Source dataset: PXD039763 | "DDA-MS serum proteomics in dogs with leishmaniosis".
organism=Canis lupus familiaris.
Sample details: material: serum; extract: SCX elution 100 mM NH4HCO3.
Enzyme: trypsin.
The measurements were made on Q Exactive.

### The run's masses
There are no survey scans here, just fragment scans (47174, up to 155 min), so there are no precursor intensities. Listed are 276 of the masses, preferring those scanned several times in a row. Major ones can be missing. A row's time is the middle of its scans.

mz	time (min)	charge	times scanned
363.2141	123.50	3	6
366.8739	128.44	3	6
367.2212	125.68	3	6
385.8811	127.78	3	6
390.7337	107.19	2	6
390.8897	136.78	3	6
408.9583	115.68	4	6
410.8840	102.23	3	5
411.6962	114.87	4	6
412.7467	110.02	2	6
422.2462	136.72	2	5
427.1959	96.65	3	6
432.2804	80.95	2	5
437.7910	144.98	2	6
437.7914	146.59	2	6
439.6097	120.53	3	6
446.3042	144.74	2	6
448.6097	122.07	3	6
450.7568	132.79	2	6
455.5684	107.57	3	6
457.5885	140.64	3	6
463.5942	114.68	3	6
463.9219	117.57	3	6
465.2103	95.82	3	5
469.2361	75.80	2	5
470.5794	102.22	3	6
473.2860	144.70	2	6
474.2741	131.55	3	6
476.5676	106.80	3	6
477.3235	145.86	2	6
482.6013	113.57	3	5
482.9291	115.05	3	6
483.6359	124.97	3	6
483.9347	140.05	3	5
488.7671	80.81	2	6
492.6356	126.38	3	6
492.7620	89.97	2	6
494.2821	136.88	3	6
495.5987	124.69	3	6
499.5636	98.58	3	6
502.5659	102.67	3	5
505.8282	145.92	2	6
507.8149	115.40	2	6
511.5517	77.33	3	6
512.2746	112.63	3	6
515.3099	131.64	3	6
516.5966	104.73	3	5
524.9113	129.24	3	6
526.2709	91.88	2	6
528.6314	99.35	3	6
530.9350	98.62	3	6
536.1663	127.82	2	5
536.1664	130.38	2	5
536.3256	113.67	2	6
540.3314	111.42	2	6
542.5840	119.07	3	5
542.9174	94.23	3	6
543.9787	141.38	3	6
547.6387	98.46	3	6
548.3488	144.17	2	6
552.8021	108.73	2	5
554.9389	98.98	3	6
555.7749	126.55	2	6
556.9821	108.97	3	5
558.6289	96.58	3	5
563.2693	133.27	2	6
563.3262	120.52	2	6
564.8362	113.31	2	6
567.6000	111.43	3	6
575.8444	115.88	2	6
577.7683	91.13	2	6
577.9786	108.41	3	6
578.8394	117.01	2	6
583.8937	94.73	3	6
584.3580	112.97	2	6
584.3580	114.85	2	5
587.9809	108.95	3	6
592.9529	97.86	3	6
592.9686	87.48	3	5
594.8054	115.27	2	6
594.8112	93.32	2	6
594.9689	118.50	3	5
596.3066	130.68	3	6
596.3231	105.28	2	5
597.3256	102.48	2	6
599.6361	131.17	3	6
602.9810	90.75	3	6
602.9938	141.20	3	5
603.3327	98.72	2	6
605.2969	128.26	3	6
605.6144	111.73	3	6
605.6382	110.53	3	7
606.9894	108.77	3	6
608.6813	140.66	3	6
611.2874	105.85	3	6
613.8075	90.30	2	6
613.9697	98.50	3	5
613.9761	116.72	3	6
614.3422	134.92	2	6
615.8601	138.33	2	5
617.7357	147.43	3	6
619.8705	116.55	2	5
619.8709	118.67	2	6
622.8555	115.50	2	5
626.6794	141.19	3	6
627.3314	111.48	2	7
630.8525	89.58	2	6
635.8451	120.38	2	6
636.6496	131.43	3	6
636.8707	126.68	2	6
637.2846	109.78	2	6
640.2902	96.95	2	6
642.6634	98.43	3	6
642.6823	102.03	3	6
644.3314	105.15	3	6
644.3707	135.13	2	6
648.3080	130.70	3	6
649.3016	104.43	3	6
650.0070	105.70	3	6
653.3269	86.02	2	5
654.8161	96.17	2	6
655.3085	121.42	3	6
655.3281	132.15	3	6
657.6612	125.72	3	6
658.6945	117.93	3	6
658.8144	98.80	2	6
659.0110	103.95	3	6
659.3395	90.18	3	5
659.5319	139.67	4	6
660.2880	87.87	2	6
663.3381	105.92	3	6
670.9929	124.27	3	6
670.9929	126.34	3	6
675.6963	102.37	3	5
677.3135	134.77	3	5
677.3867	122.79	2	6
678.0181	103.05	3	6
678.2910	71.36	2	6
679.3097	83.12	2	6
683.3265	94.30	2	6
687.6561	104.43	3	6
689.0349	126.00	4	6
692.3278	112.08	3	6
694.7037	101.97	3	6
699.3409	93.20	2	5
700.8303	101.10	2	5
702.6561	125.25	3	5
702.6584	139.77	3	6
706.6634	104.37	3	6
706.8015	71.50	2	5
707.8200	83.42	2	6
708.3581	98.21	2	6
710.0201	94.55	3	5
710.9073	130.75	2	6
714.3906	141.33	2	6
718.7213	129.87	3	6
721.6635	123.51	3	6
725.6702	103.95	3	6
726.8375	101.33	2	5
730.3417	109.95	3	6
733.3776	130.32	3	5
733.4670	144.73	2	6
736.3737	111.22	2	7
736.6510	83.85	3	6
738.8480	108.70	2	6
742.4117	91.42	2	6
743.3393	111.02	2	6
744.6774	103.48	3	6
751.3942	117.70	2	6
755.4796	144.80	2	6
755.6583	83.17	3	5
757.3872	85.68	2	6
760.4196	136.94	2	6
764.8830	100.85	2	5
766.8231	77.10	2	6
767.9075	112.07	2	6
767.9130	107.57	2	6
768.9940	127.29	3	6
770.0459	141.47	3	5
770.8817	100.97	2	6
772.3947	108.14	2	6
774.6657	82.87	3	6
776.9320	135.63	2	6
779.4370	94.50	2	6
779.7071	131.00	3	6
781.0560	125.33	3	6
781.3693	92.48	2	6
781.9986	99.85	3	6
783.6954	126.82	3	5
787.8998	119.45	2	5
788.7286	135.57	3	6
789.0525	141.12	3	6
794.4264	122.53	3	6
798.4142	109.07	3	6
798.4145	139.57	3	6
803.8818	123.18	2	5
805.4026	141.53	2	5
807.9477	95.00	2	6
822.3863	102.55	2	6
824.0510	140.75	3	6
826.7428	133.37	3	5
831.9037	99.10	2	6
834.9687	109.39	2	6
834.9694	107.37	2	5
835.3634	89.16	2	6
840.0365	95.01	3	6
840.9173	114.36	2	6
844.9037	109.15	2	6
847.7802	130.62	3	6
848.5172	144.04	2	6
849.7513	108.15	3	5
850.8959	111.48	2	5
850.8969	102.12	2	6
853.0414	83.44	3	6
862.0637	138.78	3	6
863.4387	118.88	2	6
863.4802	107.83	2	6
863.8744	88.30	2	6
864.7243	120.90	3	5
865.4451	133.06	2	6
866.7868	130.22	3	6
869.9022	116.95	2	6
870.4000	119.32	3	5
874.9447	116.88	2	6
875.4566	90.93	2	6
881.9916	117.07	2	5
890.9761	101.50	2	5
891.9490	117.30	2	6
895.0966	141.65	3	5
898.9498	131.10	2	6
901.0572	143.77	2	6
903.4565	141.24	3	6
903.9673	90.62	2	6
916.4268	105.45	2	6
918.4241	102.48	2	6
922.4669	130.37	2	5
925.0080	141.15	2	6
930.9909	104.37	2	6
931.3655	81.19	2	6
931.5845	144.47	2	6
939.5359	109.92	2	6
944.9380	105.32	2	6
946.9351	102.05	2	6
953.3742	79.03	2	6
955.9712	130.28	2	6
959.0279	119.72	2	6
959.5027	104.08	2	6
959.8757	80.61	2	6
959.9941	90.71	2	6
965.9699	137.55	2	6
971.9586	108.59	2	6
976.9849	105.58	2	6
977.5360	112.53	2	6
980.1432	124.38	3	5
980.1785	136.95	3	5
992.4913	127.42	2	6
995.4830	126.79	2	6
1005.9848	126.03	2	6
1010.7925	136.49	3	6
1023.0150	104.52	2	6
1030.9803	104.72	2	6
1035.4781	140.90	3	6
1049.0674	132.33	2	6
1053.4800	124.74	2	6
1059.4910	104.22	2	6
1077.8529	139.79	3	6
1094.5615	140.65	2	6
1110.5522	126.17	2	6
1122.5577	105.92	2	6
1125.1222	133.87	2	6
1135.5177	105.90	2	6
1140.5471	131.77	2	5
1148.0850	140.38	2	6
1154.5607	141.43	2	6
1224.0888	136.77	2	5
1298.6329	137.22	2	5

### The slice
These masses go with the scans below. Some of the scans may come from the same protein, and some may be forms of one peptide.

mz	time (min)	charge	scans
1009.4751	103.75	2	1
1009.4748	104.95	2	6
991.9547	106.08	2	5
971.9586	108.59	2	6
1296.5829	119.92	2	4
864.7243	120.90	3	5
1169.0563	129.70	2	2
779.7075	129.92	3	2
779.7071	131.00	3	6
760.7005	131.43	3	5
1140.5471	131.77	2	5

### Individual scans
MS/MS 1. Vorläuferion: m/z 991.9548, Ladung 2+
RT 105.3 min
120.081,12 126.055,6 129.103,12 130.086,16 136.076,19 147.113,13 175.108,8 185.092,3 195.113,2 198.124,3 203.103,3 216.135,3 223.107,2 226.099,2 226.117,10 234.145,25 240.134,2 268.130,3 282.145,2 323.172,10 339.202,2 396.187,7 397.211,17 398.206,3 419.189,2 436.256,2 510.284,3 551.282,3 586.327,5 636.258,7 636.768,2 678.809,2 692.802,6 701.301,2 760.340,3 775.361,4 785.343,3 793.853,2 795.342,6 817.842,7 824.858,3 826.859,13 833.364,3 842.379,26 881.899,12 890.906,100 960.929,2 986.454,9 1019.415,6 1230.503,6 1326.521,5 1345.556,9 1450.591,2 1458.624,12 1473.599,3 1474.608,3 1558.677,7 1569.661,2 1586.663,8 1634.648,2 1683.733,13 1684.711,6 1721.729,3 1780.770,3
Candidate sequences:
1) TTPPQLDEDGSYFLYSK with a sodium ion in place of a proton (+21.982 Da); the site is not settled | fairly confident, 90%
Ions assigned: imm(F) = 120.081; y1-H2O = 129.103; y1-NH3 = 130.086; imm(Y) = 136.076; y1 = 147.113; a2 = 175.108; b2-H2O = 185.092; internal-PP = 195.113; internal-PQ-CO = 198.124; b2 = 203.103; y2-H2O = 216.135; internal-PQ = 226.117; y2 = 234.145; b3-H2O = 282.145; internal-PPQ = 323.172; internal-PQL = 339.202; b4 = 397.211; internal-PPQL = 436.256; y4 = 510.284; b7 = 775.361; y13-NH3²⁺ = 785.343; y13²⁺ = 793.853; y14-H2O²⁺ = 833.364; y14²⁺ = 842.379; y15-H2O²⁺ = 881.899; y15²⁺ = 890.906; b9 = 1019.415; b12 = 1326.521; y11 = 1345.556; y12 = 1458.624; b13 = 1473.599; b13 M+1 = 1474.608; b14-NH3 = 1569.661; y14 = 1683.733; y15 = 1780.770

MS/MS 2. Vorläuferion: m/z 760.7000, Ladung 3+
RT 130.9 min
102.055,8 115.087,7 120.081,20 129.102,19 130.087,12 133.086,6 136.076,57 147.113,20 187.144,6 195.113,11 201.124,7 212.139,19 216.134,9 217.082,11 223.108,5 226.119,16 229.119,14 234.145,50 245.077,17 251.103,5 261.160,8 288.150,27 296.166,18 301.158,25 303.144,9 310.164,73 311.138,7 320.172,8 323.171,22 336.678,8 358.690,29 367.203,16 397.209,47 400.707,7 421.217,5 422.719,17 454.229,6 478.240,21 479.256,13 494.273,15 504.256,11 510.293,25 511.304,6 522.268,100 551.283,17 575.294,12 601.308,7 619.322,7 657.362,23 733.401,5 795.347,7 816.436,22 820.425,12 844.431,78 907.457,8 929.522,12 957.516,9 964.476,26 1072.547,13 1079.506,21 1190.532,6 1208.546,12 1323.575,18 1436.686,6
Compared with scan 1, the neutral mass is about 297.18 Da heavier. The peaks in common include that scan's y1, y2 and y4. Moved by the same mass: scan 1's b7 to 1072.547 (b9 here).
Candidate sequences:
1) YRTTPPQLDEDGSYFLYSK | confident, 99%
Ions assigned: imm(E) = 102.055; imm(F) = 120.081; y1-H2O = 129.102; y1-NH3 = 130.087; imm(Y) = 136.076; y1 = 147.113; internal-PP = 195.113; internal-LD-CO = 201.124; y2-H2O = 216.134; internal-DE-CO = 217.082; internal-SY-CO = 223.108; internal-PQ = 226.119; internal-LD = 229.119; y2 = 234.145; internal-DE = 245.077; internal-SY = 251.103; internal-FL = 261.160; b5-H2O²⁺ = 301.158; b2-NH3 = 303.144; b5²⁺ = 310.164; internal-YF = 311.138; b2 = 320.172; internal-PPQ = 323.171; b6²⁺ = 358.690; y3 = 397.209; b3 = 421.217; b7²⁺ = 422.719; y7²⁺ = 454.229; a4 = 494.273; b4-H2O = 504.256; y4 = 510.293; b4 = 522.268; internal-PPQLD = 551.283; b5 = 619.322; y5 = 657.362; a7 = 816.436; y6 = 820.425; b7 = 844.431; y7 = 907.457; a8 = 929.522; b8 = 957.516; y8 = 964.476; b9 = 1072.547; y9 = 1079.506; y10-H2O = 1190.532; y10 = 1208.546; y11 = 1323.575

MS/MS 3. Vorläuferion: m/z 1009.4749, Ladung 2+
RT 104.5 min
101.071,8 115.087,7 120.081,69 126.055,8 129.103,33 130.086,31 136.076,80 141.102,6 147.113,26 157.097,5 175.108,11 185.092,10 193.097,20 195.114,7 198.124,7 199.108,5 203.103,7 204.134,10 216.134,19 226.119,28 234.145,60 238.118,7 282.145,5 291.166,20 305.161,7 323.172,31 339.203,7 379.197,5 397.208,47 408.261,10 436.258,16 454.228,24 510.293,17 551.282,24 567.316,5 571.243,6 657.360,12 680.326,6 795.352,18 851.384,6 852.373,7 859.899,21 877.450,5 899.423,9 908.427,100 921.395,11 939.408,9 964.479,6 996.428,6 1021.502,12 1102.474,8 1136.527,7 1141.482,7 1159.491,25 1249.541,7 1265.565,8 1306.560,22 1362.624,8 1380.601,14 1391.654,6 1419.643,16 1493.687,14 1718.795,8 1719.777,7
Candidate sequences: unidentified

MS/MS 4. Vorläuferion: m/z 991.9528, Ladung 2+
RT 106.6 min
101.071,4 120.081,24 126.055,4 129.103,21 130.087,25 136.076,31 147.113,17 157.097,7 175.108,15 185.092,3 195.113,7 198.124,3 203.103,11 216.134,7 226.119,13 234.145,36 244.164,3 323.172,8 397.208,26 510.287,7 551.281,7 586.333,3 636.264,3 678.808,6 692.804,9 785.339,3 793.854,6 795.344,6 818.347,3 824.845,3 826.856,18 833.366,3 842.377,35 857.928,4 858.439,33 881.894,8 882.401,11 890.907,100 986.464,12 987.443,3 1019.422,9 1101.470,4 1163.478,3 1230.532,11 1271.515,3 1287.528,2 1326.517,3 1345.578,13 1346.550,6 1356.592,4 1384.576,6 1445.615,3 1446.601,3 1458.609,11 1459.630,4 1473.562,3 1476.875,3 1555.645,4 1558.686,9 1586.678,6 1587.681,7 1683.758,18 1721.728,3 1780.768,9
The same precursor as scan 1. A modification may sit on another residue here, which would move the fragments between the two sites. Recurring here: that scan's y1, y2, y4, y11, y13²⁺, y14, y14²⁺ and y15²⁺.
Candidate sequences:
1) TTPPQLDEDGSYFLYSK with a sodium ion in place of a proton (+21.982 Da); the site is not settled | fairly confident, 90%
Ions assigned: imm(Q) = 101.071; imm(F) = 120.081; y1-H2O = 129.103; y1-NH3 = 130.087; imm(Y) = 136.076; y1 = 147.113; a2 = 175.108; b2-H2O = 185.092; internal-PP = 195.113; internal-PQ-CO = 198.124; b2 = 203.103; y2-H2O = 216.134; internal-PQ = 226.119; y2 = 234.145; internal-PPQ = 323.172; b4 = 397.208; y4 = 510.287; internal-PPQLD = 551.281; y13-NH3²⁺ = 785.339; y13²⁺ = 793.854; y14-H2O²⁺ = 833.366; y14²⁺ = 842.377; y15-H2O²⁺ = 881.894; y15-NH3²⁺ = 882.401; y15²⁺ = 890.907; b9 = 1019.422; y9 = 1101.470; b11 = 1163.478; y10 = 1230.532; y11 = 1345.578; b14 = 1586.678; b14 M+1 = 1587.681; y14 = 1683.758

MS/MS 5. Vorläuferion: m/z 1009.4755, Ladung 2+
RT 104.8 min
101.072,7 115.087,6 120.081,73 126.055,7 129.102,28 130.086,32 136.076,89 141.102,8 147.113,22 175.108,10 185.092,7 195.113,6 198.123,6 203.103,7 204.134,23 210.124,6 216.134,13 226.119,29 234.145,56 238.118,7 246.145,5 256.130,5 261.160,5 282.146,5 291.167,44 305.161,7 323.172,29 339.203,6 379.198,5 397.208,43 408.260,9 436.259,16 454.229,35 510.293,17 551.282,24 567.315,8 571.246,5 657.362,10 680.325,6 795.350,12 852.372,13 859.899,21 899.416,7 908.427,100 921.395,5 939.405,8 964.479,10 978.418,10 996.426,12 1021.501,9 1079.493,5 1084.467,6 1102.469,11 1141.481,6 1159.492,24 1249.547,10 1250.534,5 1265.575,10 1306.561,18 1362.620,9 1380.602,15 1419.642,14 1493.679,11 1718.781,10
Candidate sequences: unassigned

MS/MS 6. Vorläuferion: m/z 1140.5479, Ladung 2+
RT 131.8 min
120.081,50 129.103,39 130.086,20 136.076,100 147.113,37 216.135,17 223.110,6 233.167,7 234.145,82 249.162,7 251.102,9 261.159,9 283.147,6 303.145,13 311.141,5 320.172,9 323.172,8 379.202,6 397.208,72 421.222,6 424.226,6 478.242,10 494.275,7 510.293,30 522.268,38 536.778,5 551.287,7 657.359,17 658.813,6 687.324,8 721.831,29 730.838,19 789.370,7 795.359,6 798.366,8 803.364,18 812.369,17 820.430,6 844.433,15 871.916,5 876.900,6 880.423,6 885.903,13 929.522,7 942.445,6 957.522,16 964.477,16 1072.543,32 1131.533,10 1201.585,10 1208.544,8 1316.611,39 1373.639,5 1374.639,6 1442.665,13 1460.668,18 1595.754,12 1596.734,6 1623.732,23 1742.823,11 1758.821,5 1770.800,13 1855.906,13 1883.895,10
Same neutral mass as scan 2, at another charge. The peaks in common include scan 2's y1, y2, y3, y4, y5, y6, y8 and y10.
Candidate sequences:
1) YRTTPPQLDEDGSYFLYSK | confident, 99%
Ions assigned: imm(F) = 120.081; y1-H2O = 129.103; y1-NH3 = 130.086; imm(Y) = 136.076; y1 = 147.113; y2-H2O = 216.135; internal-SY-CO = 223.110; internal-FL-CO = 233.167; y2 = 234.145; internal-SY = 251.102; internal-FL = 261.159; internal-YF-CO = 283.147; b2-NH3 = 303.145; internal-YF = 311.141; b2 = 320.172; internal-PPQ = 323.172; y3-H2O = 379.202; y3 = 397.208; b3 = 421.222; internal-YFL = 424.226; a4 = 494.275; y4 = 510.293; b4 = 522.268; b9²⁺ = 536.778; internal-PPQLD = 551.287; y5 = 657.359; b11²⁺ = 658.813; b12²⁺ = 687.324; b13-H2O²⁺ = 721.831; b13²⁺ = 730.838; b14-H2O²⁺ = 803.364; b14²⁺ = 812.369; y6 = 820.430; b7 = 844.433; b15-H2O²⁺ = 876.900; b15²⁺ = 885.903; a8 = 929.522; b16²⁺ = 942.445; b8 = 957.522; y8 = 964.477; b9 = 1072.543; precursor-H2O²⁺ = 1131.533; b10 = 1201.585; y10 = 1208.544; b11 = 1316.611; b12 = 1373.639; b12 M+1 = 1374.639; b13-H2O = 1442.665; b13 = 1460.668; b14 = 1623.732; y15 = 1758.821; b15 = 1770.800; b16 = 1883.895

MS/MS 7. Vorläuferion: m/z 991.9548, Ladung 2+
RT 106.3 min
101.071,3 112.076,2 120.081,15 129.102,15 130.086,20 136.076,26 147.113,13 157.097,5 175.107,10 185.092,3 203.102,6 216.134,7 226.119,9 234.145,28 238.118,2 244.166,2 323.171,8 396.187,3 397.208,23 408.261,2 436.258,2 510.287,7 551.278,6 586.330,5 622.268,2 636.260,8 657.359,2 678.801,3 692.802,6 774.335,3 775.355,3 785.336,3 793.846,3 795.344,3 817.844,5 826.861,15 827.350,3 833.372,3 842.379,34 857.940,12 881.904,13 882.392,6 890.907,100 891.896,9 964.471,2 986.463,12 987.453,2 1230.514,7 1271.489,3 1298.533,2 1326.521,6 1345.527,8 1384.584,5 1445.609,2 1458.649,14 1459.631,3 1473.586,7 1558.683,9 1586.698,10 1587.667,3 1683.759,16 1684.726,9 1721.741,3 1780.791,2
Same precursor as scan 1. A modification may sit on another residue here, which would move the fragments between the two sites. Recurring here: that scan's y2, y4, y12, y13²⁺, y14, y14²⁺, y15 and y15²⁺.
Candidate sequences:
1) TTPPQLDEDGSYFLYSK with a sodium ion in place of a proton (+21.982 Da) (unlocalised) | fairly confident, 90%
Ions assigned: imm(Q) = 101.071; imm(F) = 120.081; y1-H2O = 129.102; y1-NH3 = 130.086; imm(Y) = 136.076; y1 = 147.113; a2 = 175.107; b2-H2O = 185.092; b2 = 203.102; y2-H2O = 216.134; internal-PQ = 226.119; y2 = 234.145; internal-PPQ = 323.171; b4 = 397.208; internal-PPQL = 436.258; y4 = 510.287; internal-PPQLD = 551.278; y5 = 657.359; y13-NH3²⁺ = 785.336; y13²⁺ = 793.846; y14-H2O²⁺ = 833.372; y14²⁺ = 842.379; y15-H2O²⁺ = 881.904; y15-NH3²⁺ = 882.392; y15²⁺ = 890.907; y8 = 964.471; y10 = 1230.514; b12 = 1326.521; a13 = 1445.609; y12 = 1458.649; b13 = 1473.586; b14 = 1586.698; y14 = 1683.759; y15 = 1780.791

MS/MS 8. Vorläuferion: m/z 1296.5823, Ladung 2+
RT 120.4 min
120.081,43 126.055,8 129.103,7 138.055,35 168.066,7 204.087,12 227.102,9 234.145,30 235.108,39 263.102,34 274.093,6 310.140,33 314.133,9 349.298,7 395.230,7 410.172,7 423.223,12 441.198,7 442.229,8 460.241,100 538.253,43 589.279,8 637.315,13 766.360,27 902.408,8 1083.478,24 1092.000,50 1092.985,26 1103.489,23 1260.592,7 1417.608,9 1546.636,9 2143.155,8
Candidate sequences:
1) DFFPPDIDVEWQSNGQQEPESK | fairly confident, 90%
Ions assigned: imm(F) = 120.081; y1-H2O = 129.103; internal-EP = 227.102; y2 = 234.145; a2 = 235.108; b2 = 263.102; internal-PPD = 310.140; internal-PES = 314.133; b3 = 410.172; internal-PPDI = 423.223; internal-PDID = 441.198; y4-H2O = 442.229; y4 = 460.241; internal-PPDID = 538.253; y5 = 589.279; internal-PPDIDV = 637.315; y8 = 902.408; y19-NH3²⁺ = 1083.478; y19²⁺ = 1092.000; y10 = 1103.489; y12 = 1417.608

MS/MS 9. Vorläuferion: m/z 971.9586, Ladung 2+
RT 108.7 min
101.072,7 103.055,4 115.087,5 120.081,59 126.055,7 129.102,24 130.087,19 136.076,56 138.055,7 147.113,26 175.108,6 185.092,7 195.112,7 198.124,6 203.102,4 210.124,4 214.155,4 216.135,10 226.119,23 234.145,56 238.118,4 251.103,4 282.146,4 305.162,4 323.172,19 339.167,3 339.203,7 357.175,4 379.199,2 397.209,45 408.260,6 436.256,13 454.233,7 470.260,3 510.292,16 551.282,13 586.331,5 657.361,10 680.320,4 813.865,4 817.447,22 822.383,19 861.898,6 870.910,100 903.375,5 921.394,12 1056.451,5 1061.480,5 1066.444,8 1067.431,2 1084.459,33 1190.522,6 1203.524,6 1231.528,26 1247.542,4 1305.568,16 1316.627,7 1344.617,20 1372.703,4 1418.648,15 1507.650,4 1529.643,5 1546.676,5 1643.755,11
Against scan 4, the neutral mass is about 39.99 Da lighter. Shared peaks include that scan's b2, b4, y1, y2 and y4. Shifted by that mass, divided by the ion's charge: that scan's y11 to 1305.568, y14 to 1643.755, y14²⁺ to 822.383, y15²⁺ to 870.910.
Candidate sequences:
1) TTPPQLDED[Dehydrated]GSYFLYSK | leaning, 65%
2) TTPPQLDEDGS[Dehydrated]YFLYSK | doubtful, 15%
Positional isomers that this scan does not fully resolve.
Ions assigned, assuming the first: imm(Q) = 101.072; imm(F) = 120.081; y1-H2O = 129.102; y1-NH3 = 130.087; imm(Y) = 136.076; y1 = 147.113; a2 = 175.108; b2-H2O = 185.092; internal-PP = 195.112; internal-PQ-CO = 198.124; b2 = 203.102; y2-H2O = 216.135; internal-PQ = 226.119; y2 = 234.145; internal-SY = 251.103; b3-H2O = 282.146; internal-PPQ = 323.172; internal-PQL = 339.203; internal-QLD = 357.175; b4-H2O = 379.199; b4 = 397.209; internal-PPQL = 436.256; internal-PQLD = 454.233; y4 = 510.292; internal-PPQLD = 551.282; y5 = 657.361; y14-NH3²⁺ = 813.865; y14²⁺ = 822.383; y15-H2O²⁺ = 861.898; y15²⁺ = 870.910; y11 = 1305.568; y12 = 1418.648; y14 = 1643.755

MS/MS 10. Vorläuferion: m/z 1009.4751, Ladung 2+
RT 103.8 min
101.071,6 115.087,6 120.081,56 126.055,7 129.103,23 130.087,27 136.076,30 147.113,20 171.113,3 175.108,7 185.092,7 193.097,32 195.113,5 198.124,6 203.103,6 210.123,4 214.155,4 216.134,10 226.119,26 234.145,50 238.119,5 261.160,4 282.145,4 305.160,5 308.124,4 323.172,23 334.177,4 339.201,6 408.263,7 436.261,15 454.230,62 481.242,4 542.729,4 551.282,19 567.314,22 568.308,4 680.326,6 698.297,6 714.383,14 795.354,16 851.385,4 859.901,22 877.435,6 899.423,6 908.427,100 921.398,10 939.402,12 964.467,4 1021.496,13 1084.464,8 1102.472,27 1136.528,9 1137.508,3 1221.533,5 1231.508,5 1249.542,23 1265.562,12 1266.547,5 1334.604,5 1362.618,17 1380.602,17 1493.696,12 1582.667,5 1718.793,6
Candidate sequences: none found

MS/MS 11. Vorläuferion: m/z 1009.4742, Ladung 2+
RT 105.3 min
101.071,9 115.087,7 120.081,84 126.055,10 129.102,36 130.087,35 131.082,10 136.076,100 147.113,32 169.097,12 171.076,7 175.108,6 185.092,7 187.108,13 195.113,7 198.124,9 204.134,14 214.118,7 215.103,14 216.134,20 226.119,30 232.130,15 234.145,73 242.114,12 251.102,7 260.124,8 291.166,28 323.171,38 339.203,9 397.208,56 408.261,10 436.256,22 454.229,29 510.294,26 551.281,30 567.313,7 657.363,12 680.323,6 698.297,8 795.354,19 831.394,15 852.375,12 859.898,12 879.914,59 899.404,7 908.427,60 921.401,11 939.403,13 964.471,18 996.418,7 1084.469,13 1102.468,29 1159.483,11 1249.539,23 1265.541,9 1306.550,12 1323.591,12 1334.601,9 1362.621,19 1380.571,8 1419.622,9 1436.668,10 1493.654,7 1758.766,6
Candidate sequences: none found

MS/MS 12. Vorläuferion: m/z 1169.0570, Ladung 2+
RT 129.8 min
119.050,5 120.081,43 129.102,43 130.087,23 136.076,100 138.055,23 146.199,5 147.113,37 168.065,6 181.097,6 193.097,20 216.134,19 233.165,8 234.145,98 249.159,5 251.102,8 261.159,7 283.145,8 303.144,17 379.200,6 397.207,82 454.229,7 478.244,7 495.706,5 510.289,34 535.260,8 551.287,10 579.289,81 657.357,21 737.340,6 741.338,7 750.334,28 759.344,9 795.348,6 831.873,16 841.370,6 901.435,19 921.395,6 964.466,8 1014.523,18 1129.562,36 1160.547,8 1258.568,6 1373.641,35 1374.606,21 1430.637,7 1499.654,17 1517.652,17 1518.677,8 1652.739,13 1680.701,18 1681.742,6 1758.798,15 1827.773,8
Compared with scan 6, the neutral mass is about 57.02 Da heavier. Recurring here: that scan's y1, y2, y3, y4, y5, y8 and y15. Shifted by that mass: scan 6's b3 to 478.244, b4 to 579.289, b7 to 901.435, b8 to 1014.523, b9 to 1129.562.
Candidate sequences:
1) [Carbamidomethyl]-YRTTPPQLDEDGSYFLYSK | tentative, 50%
Ions assigned: imm(F) = 120.081; y1-H2O = 129.102; y1-NH3 = 130.087; imm(Y) = 136.076; y1 = 147.113; a1 = 193.097; y2-H2O = 216.134; internal-FL-CO = 233.165; y2 = 234.145; internal-SY = 251.102; internal-FL = 261.159; y3-H2O = 379.200; y3 = 397.207; internal-PQLD = 454.229; b3 = 478.244; y4 = 510.289; b4 = 579.289; y5 = 657.357; b13-H2O²⁺ = 750.334; b13²⁺ = 759.344; b14-H2O²⁺ = 831.873; b7 = 901.435; y8 = 964.466; b8 = 1014.523; b9 = 1129.562; precursor-NH3²⁺ = 1160.547; b11 = 1373.641; b12 = 1430.637; b13-H2O = 1499.654; y15 = 1758.798

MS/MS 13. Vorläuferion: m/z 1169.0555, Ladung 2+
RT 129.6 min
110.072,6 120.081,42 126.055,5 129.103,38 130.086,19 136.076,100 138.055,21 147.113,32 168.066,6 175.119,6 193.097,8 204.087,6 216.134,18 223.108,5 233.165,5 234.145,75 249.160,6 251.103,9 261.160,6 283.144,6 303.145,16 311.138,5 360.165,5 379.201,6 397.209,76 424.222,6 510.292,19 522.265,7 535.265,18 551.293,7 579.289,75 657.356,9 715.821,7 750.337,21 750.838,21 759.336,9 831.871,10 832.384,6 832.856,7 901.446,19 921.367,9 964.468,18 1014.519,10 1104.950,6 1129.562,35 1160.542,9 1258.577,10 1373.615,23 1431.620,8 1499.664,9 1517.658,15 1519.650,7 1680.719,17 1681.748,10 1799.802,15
Relative to scan 6, this peptide measures about 57.02 Da heavier. Shared peaks include scan 6's y1, y2, y3, y4, y5 and y8. Moved by the same mass: scan 6's b4 to 579.289, b7 to 901.446, b8 to 1014.519, b9 to 1129.562, b10 to 1258.577.
Candidate sequences:
1) [Carbamidomethyl]-YRTTPPQLDEDGSYFLYSK | tentative, 55%
Ions assigned: imm(F) = 120.081; y1-H2O = 129.103; y1-NH3 = 130.086; imm(Y) = 136.076; y1 = 147.113; a1 = 193.097; y2-H2O = 216.134; internal-SY-CO = 223.108; y2 = 234.145; internal-SY = 251.103; internal-YF-CO = 283.144; internal-YF = 311.138; b2-NH3 = 360.165; y3-H2O = 379.201; y3 = 397.209; internal-YFL = 424.222; y4 = 510.292; a4 = 551.293; b4 = 579.289; y5 = 657.356; b12²⁺ = 715.821; b13-H2O²⁺ = 750.337; b13-NH3²⁺ = 750.838; b13²⁺ = 759.336; b14-H2O²⁺ = 831.871; b7 = 901.446; y8 = 964.468; b8 = 1014.519; b9 = 1129.562; precursor-NH3²⁺ = 1160.542; b10 = 1258.577; b11 = 1373.615; b13-H2O = 1499.664; b13 = 1517.658; b14 = 1680.719

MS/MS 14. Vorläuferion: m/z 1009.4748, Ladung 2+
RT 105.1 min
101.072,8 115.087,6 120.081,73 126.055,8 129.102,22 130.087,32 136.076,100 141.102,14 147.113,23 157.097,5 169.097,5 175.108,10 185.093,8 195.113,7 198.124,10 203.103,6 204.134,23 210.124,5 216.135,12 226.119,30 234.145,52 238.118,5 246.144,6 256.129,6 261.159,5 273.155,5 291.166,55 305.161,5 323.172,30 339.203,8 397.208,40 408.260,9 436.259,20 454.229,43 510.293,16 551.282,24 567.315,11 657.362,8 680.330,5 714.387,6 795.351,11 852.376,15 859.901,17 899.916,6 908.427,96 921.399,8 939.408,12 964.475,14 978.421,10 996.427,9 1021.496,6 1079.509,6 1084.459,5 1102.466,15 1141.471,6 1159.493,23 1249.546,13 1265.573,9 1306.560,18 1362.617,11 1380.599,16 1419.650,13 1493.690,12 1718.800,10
Against scan 1, this peptide measures about 35.04 Da heavier. The peaks in common include that scan's b2, b4, y1, y2 and y4. Moved by the same mass, divided by the ion's charge: that scan's y11 to 1380.599, y12 to 1493.690, y14 to 1718.800, y14²⁺ to 859.901, y15²⁺ to 908.427.
Candidate sequences:
1) TTPPQLDE[Carbamidomethyl]DGSYFLYSK | leaning, 70%
Ions assigned: imm(Q) = 101.072; imm(F) = 120.081; y1-H2O = 129.102; y1-NH3 = 130.087; imm(Y) = 136.076; y1 = 147.113; a2 = 175.108; b2-H2O = 185.093; internal-PP = 195.113; internal-PQ-CO = 198.124; b2 = 203.103; y2-H2O = 216.135; internal-PQ = 226.119; y2 = 234.145; internal-FL = 261.159; internal-PPQ = 323.172; internal-PQL = 339.203; b4 = 397.208; internal-PPQL = 436.259; internal-PQLD = 454.229; y4 = 510.293; internal-PPQLD = 551.282; y5 = 657.362; y14²⁺ = 859.901; y15-NH3²⁺ = 899.916; y15²⁺ = 908.427; y8 = 964.475; y9 = 1079.509; y10 = 1265.573; y11 = 1380.599; y12 = 1493.690; y14 = 1718.800

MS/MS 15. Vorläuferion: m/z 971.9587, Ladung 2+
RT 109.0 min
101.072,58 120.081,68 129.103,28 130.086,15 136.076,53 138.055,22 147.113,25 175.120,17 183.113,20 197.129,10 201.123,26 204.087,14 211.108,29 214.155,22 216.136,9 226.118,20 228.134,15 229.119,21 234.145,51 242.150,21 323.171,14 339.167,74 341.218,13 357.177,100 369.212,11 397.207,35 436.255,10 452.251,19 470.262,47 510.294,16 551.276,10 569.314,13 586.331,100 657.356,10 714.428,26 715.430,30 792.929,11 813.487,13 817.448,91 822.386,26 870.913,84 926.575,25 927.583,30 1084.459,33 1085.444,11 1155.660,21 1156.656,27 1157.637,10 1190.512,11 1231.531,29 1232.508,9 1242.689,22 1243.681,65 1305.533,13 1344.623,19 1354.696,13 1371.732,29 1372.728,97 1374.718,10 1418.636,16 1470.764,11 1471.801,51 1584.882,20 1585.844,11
Candidate sequences:
1) TTPPQLD[Dehydrated]EDGSYFLYSK | doubtful, 35%
2) TTPPQLDED[Dehydrated]GSYFLYSK | doubtful, 35%
3) TTPPQLDEDGS[Dehydrated]YFLYSK | doubtful, 10%
Positional isomers that this scan does not fully resolve.
Ions assigned, assuming the first: imm(Q) = 101.072; imm(F) = 120.081; y1-H2O = 129.103; y1-NH3 = 130.086; imm(Y) = 136.076; y1 = 147.113; y2-H2O = 216.136; y2 = 234.145; internal-PPQ = 323.171; internal-QLD[Dehydrated] = 339.167; a4 = 369.212; b4 = 397.207; internal-PPQL = 436.255; y4 = 510.294; y5 = 657.356; y14²⁺ = 822.386; y15²⁺ = 870.913; y12 = 1418.636

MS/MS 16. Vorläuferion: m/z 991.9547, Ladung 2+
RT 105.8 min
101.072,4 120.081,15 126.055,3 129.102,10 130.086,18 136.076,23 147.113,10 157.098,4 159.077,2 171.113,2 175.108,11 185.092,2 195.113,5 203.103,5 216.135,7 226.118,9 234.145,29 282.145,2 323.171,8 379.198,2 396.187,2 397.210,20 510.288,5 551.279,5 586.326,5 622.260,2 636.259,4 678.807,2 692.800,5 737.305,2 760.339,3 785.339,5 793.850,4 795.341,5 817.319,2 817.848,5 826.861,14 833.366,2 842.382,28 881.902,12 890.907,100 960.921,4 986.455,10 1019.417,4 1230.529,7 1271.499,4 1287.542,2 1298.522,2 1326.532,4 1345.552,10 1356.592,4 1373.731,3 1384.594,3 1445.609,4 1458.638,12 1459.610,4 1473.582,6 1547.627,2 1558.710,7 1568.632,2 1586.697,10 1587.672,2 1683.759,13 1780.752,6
Same precursor as scan 1 and at about the same time. A modification may sit on another residue here, which would move the fragments between the two sites. Shared peaks include scan 1's y2, y4, y11, y12, y13²⁺, y14, y14²⁺ and y15²⁺.
Candidate sequences:
1) TTPPQLDEDGSYFLYSK plus a sodium ion in place of a proton (+21.982 Da), site not determined | fairly confident, 90%
Ions assigned: imm(Q) = 101.072; imm(F) = 120.081; y1-H2O = 129.102; y1-NH3 = 130.086; imm(Y) = 136.076; y1 = 147.113; a2 = 175.108; b2-H2O = 185.092; internal-PP = 195.113; b2 = 203.103; y2-H2O = 216.135; internal-PQ = 226.118; y2 = 234.145; b3-H2O = 282.145; internal-PPQ = 323.171; b4-H2O = 379.198; b4 = 397.210; y4 = 510.288; internal-PPQLD = 551.279; y13-NH3²⁺ = 785.339; y13²⁺ = 793.850; y14-H2O²⁺ = 833.366; y14²⁺ = 842.382; y15-H2O²⁺ = 881.902; y15²⁺ = 890.907; b9 = 1019.417; y10 = 1230.529; b12 = 1326.532; y11 = 1345.552; y12 = 1458.638; a14 = 1558.710; b14 = 1586.697; y14 = 1683.759

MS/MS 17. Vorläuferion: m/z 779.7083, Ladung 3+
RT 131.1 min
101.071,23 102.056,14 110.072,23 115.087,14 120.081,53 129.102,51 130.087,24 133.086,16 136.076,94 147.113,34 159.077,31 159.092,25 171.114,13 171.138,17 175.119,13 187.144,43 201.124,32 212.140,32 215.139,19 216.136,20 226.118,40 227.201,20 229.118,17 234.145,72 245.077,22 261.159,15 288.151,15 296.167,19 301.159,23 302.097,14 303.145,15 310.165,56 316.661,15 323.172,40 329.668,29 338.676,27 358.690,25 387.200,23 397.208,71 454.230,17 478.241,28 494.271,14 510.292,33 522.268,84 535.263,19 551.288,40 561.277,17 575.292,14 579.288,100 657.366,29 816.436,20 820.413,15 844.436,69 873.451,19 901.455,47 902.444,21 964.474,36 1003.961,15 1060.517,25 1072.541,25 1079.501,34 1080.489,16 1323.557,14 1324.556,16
Against scan 6, this peptide measures about 57.02 Da heavier. The peaks in common include that scan's y1, y2, y3, y4, y5, y6 and y8. Moved by the same mass: that scan's b3 to 478.241, b4 to 579.288, b7 to 901.455.
Candidate sequences:
1) [Carbamidomethyl]-YRTTPPQLDEDGSYFLYSK | leaning, 75%
Ions assigned: imm(Q) = 101.071; imm(E) = 102.056; imm(F) = 120.081; y1-H2O = 129.102; y1-NH3 = 130.087; imm(Y) = 136.076; y1 = 147.113; internal-LD-CO = 201.124; y2-H2O = 216.136; internal-PQ = 226.118; internal-LD = 229.118; y2 = 234.145; internal-DE = 245.077; internal-FL = 261.159; internal-EDG = 302.097; internal-PPQ = 323.172; b5-H2O²⁺ = 329.668; b5²⁺ = 338.676; b6²⁺ = 387.200; y3 = 397.208; y7²⁺ = 454.230; b3 = 478.241; y4 = 510.292; b4-H2O = 561.277; b4 = 579.288; y5 = 657.366; y6 = 820.413; b7 = 901.455; y8 = 964.474; y9 = 1079.501; y11 = 1323.557; y11 M+1 = 1324.556

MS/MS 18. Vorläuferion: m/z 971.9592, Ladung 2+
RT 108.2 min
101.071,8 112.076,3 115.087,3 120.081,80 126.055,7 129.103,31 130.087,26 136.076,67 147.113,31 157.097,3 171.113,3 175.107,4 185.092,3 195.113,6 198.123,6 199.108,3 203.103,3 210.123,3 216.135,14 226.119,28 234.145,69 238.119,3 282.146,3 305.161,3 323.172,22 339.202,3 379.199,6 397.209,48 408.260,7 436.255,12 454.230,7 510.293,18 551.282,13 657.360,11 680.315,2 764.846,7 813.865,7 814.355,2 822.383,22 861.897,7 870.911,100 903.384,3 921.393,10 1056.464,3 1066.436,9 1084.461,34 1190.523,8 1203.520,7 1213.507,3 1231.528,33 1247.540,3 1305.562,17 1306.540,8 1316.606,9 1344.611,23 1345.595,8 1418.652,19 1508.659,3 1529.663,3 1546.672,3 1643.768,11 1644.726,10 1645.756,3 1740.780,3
Candidate sequences:
1) TTPPQLDED[Dehydrated]GSYFLYSK | tentative, 50%
2) TTPPQLD[Dehydrated]EDGSYFLYSK | doubtful, 15%
3) TTPPQLDEDGS[Dehydrated]YFLYSK | doubtful, 15%
4) TTPPQLDE[Dehydrated]DGSYFLYSK | doubtful, 5%
Positional isomers that this scan does not fully resolve.
Ions assigned, assuming the first: imm(Q) = 101.071; imm(F) = 120.081; y1-H2O = 129.103; y1-NH3 = 130.087; imm(Y) = 136.076; y1 = 147.113; internal-TP-CO = 171.113; a2 = 175.107; b2-H2O = 185.092; internal-PP = 195.113; internal-PQ-CO = 198.123; internal-TP = 199.108; b2 = 203.103; y2-H2O = 216.135; internal-PQ = 226.119; y2 = 234.145; b3-H2O = 282.146; internal-PPQ = 323.172; internal-PQL = 339.202; b4-H2O = 379.199; b4 = 397.209; internal-PPQL = 436.255; internal-PQLD = 454.230; y4 = 510.293; internal-PPQLD = 551.282; y5 = 657.360; y13-H2O²⁺ = 764.846; y14-NH3²⁺ = 813.865; y14²⁺ = 822.383; y15-H2O²⁺ = 861.897; y15²⁺ = 870.911; y11 = 1305.562; y12 = 1418.652; y14 = 1643.768

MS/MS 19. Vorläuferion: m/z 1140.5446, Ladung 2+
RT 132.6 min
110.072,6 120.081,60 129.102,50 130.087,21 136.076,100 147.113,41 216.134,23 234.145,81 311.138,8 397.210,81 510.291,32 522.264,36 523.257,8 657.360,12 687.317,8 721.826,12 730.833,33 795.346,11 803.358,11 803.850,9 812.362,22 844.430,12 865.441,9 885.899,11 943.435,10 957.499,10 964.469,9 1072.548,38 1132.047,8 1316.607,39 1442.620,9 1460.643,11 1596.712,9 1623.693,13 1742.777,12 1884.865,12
The same neutral mass as scan 2, at another charge, but 2 min later. The peaks in common include that scan's b8, b9, y1, y2, y3, y4, y5 and y8.
Candidate sequences:
1) YRTTPPQLDEDGSYFLYSK | confident, 99%
Ions assigned: imm(F) = 120.081; y1-H2O = 129.102; y1-NH3 = 130.087; imm(Y) = 136.076; y1 = 147.113; y2-H2O = 216.134; y2 = 234.145; internal-YF = 311.138; y3 = 397.210; y4 = 510.291; b4 = 522.264; y5 = 657.360; b12²⁺ = 687.317; b13-H2O²⁺ = 721.826; b13²⁺ = 730.833; b14-H2O²⁺ = 803.358; b14-NH3²⁺ = 803.850; b14²⁺ = 812.362; b7 = 844.430; b15²⁺ = 885.899; b8 = 957.499; y8 = 964.469; b9 = 1072.548; precursor-NH3²⁺ = 1132.047; b11 = 1316.607; b13 = 1460.643

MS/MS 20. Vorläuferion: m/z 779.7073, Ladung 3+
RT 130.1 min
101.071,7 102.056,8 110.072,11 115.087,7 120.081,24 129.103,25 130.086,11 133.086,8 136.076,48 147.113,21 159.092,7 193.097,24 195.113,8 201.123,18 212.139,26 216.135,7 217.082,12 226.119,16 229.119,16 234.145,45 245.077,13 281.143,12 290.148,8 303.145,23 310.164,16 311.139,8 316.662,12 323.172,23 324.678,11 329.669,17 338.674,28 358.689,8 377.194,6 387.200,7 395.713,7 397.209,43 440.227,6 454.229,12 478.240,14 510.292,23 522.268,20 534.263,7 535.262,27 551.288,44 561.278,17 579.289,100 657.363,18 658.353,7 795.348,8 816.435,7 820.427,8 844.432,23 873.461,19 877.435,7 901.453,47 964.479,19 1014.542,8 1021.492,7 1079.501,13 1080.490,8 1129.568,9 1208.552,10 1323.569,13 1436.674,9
Compared with scan 6, this peptide measures about 57.02 Da heavier. Recurring here: that scan's y1, y2, y3, y4, y5, y6, y8 and y10. Shifted by that mass: that scan's b2 to 377.194, b3 to 478.240, b4 to 579.289, b7 to 901.453, b8 to 1014.542.
Candidate sequences:
1) [Carbamidomethyl]-YRTTPPQLDEDGSYFLYSK | leaning, 75%
Ions assigned: imm(Q) = 101.071; imm(E) = 102.056; imm(F) = 120.081; y1-H2O = 129.103; y1-NH3 = 130.086; imm(Y) = 136.076; y1 = 147.113; a1 = 193.097; internal-PP = 195.113; internal-LD-CO = 201.123; y2-H2O = 216.135; internal-DE-CO = 217.082; internal-PQ = 226.119; internal-LD = 229.119; y2 = 234.145; internal-DE = 245.077; b4-H2O²⁺ = 281.143; b4²⁺ = 290.148; internal-YF = 311.139; internal-PPQ = 323.172; b5-H2O²⁺ = 329.669; b5²⁺ = 338.674; b2 = 377.194; b6²⁺ = 387.200; y3 = 397.209; y7²⁺ = 454.229; b3 = 478.240; y4 = 510.292; b4-H2O = 561.278; b4 = 579.289; y5 = 657.363; y6 = 820.427; a7 = 873.461; b7 = 901.453; y8 = 964.479; b8 = 1014.542; y9 = 1079.501; b9 = 1129.568; y10 = 1208.552; y11 = 1323.569; y12 = 1436.674

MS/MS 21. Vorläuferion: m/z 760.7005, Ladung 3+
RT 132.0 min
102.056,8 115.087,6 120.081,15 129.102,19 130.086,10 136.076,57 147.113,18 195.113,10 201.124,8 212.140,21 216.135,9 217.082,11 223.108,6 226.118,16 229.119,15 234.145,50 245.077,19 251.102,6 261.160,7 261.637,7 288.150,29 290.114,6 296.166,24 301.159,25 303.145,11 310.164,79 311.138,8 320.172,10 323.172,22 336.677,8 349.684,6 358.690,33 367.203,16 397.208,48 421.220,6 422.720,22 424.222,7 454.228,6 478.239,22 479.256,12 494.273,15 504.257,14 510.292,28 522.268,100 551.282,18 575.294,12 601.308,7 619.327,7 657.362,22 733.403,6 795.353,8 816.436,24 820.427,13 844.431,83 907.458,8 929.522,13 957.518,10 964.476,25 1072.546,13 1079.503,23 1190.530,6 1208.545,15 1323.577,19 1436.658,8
The same precursor as scan 2. Recurring here: that scan's y5, y6, y7, y7²⁺, y8, y9, y10 and y11.
Candidate sequences:
1) YRTTPPQLDEDGSYFLYSK | confident, 99%
Ions assigned: imm(E) = 102.056; imm(F) = 120.081; y1-H2O = 129.102; y1-NH3 = 130.086; imm(Y) = 136.076; y1 = 147.113; internal-PP = 195.113; internal-LD-CO = 201.124; y2-H2O = 216.135; internal-DE-CO = 217.082; internal-SY-CO = 223.108; internal-PQ = 226.118; internal-LD = 229.119; y2 = 234.145; internal-DE = 245.077; internal-SY = 251.102; internal-FL = 261.160; b4²⁺ = 261.637; b5-H2O²⁺ = 301.159; b2-NH3 = 303.145; b5²⁺ = 310.164; internal-YF = 311.138; b2 = 320.172; internal-PPQ = 323.172; b6-H2O²⁺ = 349.684; b6²⁺ = 358.690; y3 = 397.208; b3 = 421.220; b7²⁺ = 422.720; internal-YFL = 424.222; y7²⁺ = 454.228; a4 = 494.273; b4-H2O = 504.257; y4 = 510.292; b4 = 522.268; internal-PPQLD = 551.282; b5-H2O = 601.308; y5 = 657.362; a7 = 816.436; y6 = 820.427; b7 = 844.431; y7 = 907.458; a8 = 929.522; b8 = 957.518; y8 = 964.476; b9 = 1072.546; y9 = 1079.503; y10-H2O = 1190.530; y10 = 1208.545; y11 = 1323.577; y12 = 1436.658

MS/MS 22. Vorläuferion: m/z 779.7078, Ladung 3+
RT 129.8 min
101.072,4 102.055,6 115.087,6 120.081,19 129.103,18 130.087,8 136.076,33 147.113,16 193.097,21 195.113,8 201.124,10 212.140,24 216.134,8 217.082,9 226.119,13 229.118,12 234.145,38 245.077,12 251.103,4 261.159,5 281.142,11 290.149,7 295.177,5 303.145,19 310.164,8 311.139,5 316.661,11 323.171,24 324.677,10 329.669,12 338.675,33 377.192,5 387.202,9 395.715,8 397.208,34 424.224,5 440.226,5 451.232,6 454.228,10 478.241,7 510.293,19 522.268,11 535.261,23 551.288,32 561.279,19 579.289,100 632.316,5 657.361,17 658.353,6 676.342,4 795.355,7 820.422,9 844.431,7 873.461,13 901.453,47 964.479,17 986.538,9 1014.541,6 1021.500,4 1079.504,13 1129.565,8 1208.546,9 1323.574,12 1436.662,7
Compared with scan 6, this peptide measures about 57.02 Da heavier. Shared peaks include that scan's y1, y2, y3, y4, y5, y6, y8 and y10. Shifted by that mass: scan 6's b2 to 377.192, b3 to 478.241, b4 to 579.289, b7 to 901.453, b8 to 1014.541.
Candidate sequences:
1) [Carbamidomethyl]-YRTTPPQLDEDGSYFLYSK | leaning, 75%
Ions assigned: imm(Q) = 101.072; imm(E) = 102.055; imm(F) = 120.081; y1-H2O = 129.103; y1-NH3 = 130.087; imm(Y) = 136.076; y1 = 147.113; a1 = 193.097; internal-PP = 195.113; internal-LD-CO = 201.124; y2-H2O = 216.134; internal-DE-CO = 217.082; internal-PQ = 226.119; internal-LD = 229.118; y2 = 234.145; internal-DE = 245.077; internal-SY = 251.103; internal-FL = 261.159; b4-H2O²⁺ = 281.142; b4²⁺ = 290.149; internal-YF = 311.139; internal-PPQ = 323.171; b5-H2O²⁺ = 329.669; b5²⁺ = 338.675; b2 = 377.192; b6²⁺ = 387.202; y3 = 397.208; internal-YFL = 424.224; b7²⁺ = 451.232; y7²⁺ = 454.228; b3 = 478.241; y4 = 510.293; b4-H2O = 561.279; b4 = 579.289; y5 = 657.361; b5 = 676.342; y6 = 820.422; a7 = 873.461; b7 = 901.453; y8 = 964.479; a8 = 986.538; b8 = 1014.541; y9 = 1079.504; b9 = 1129.565; y10 = 1208.546; y11 = 1323.574; y12 = 1436.662

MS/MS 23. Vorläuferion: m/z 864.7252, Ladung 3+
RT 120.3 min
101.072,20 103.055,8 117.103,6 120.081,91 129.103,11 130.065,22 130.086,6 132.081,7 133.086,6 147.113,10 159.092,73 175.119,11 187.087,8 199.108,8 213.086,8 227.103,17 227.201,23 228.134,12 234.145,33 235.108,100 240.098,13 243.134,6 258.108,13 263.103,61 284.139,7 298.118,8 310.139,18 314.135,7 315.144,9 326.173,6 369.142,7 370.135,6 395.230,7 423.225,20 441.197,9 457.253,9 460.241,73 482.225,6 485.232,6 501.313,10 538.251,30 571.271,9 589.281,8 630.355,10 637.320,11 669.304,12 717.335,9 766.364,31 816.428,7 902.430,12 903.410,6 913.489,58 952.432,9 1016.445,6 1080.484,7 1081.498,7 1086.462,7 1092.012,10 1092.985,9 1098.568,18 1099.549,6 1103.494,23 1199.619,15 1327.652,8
Same neutral mass as scan 8, in a different charge state and at about the same time. Recurring here: scan 8's b2, y2, y4, y5, y10 and y19²⁺.
Candidate sequences:
1) DFFPPDIDVEWQSNGQQEPESK | fairly confident, 90%
Ions assigned: imm(Q) = 101.072; imm(F) = 120.081; y1-H2O = 129.103; y1-NH3 = 130.086; y1 = 147.113; imm(W) = 159.092; internal-EP-CO = 199.108; internal-PD = 213.086; internal-EP = 227.103; y2 = 234.145; a2 = 235.108; internal-QE-H2O = 240.098; internal-QE = 258.108; b2 = 263.103; internal-PPD = 310.139; internal-PES = 314.135; internal-WQ = 315.144; internal-PDI = 326.173; internal-PPDI = 423.225; internal-PDID = 441.197; y4 = 460.241; internal-PPDID = 538.251; y5-H2O = 571.271; y5 = 589.281; internal-PPDIDV = 637.320; y6 = 717.335; y8 = 902.430; y10-NH3 = 1086.462; y19²⁺ = 1092.012; y10 = 1103.494
Probable co-eluting peptide: VQQELEPEAGWQTGQPWEAALAR [z=3] - y1 = 175.119; b2 = 228.134; b4 = 485.232; y5 = 501.313; y6 = 630.355; y8 = 913.489; y10 = 1098.568; y11 = 1199.619

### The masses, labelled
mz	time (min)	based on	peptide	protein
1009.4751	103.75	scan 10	unknown	-
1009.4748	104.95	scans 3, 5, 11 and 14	TTPPQLDE[Carbamidomethyl]DGSYFLYSK (uncertain)	Ig-like domain-containing protein (A0A8C0Q6U1), if the peptide is right
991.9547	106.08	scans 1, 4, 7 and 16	TTPPQLDEDGSYFLYSK + a sodium ion in place of a proton (+21.982 Da) (site open)	Ig-like domain-containing protein (A0A8C0Q6U1)
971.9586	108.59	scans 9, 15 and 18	TTPPQLDED[Dehydrated]GSYFLYSK (site uncertain)	Ig-like domain-containing protein (A0A8C0Q6U1)
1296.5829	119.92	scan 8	DFFPPDIDVEWQSNGQQEPESK	Ig-like domain-containing protein (A0A8C0Q6U1)
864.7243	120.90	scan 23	DFFPPDIDVEWQSNGQQEPESK	Ig-like domain-containing protein (A0A8C0Q6U1)
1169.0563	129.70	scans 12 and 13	[Carbamidomethyl]-YRTTPPQLDEDGSYFLYSK (uncertain)	Ig-like domain-containing protein (A0A8C0Q6U1), if the peptide is right
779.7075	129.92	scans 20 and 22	[Carbamidomethyl]-YRTTPPQLDEDGSYFLYSK (uncertain)	Ig-like domain-containing protein (A0A8C0Q6U1), if the peptide is right
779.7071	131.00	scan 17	[Carbamidomethyl]-YRTTPPQLDEDGSYFLYSK (uncertain)	Ig-like domain-containing protein (A0A8C0Q6U1), if the peptide is right
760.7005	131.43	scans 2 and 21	YRTTPPQLDEDGSYFLYSK	Ig-like domain-containing protein (A0A8C0Q6U1)
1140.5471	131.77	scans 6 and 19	YRTTPPQLDEDGSYFLYSK	Ig-like domain-containing protein (A0A8C0Q6U1)

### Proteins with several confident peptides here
- Scans 1, 2, 4, 6, 7, 8, 9, 16, 18, 19, 21 and 23: 3 peptides of Ig-like domain-containing protein (A0A8C0Q6U1). These scans cover residues 395-435 of its 473 residues. Scans 12, 13, 14, 15, 17, 20 and 22 may belong here too.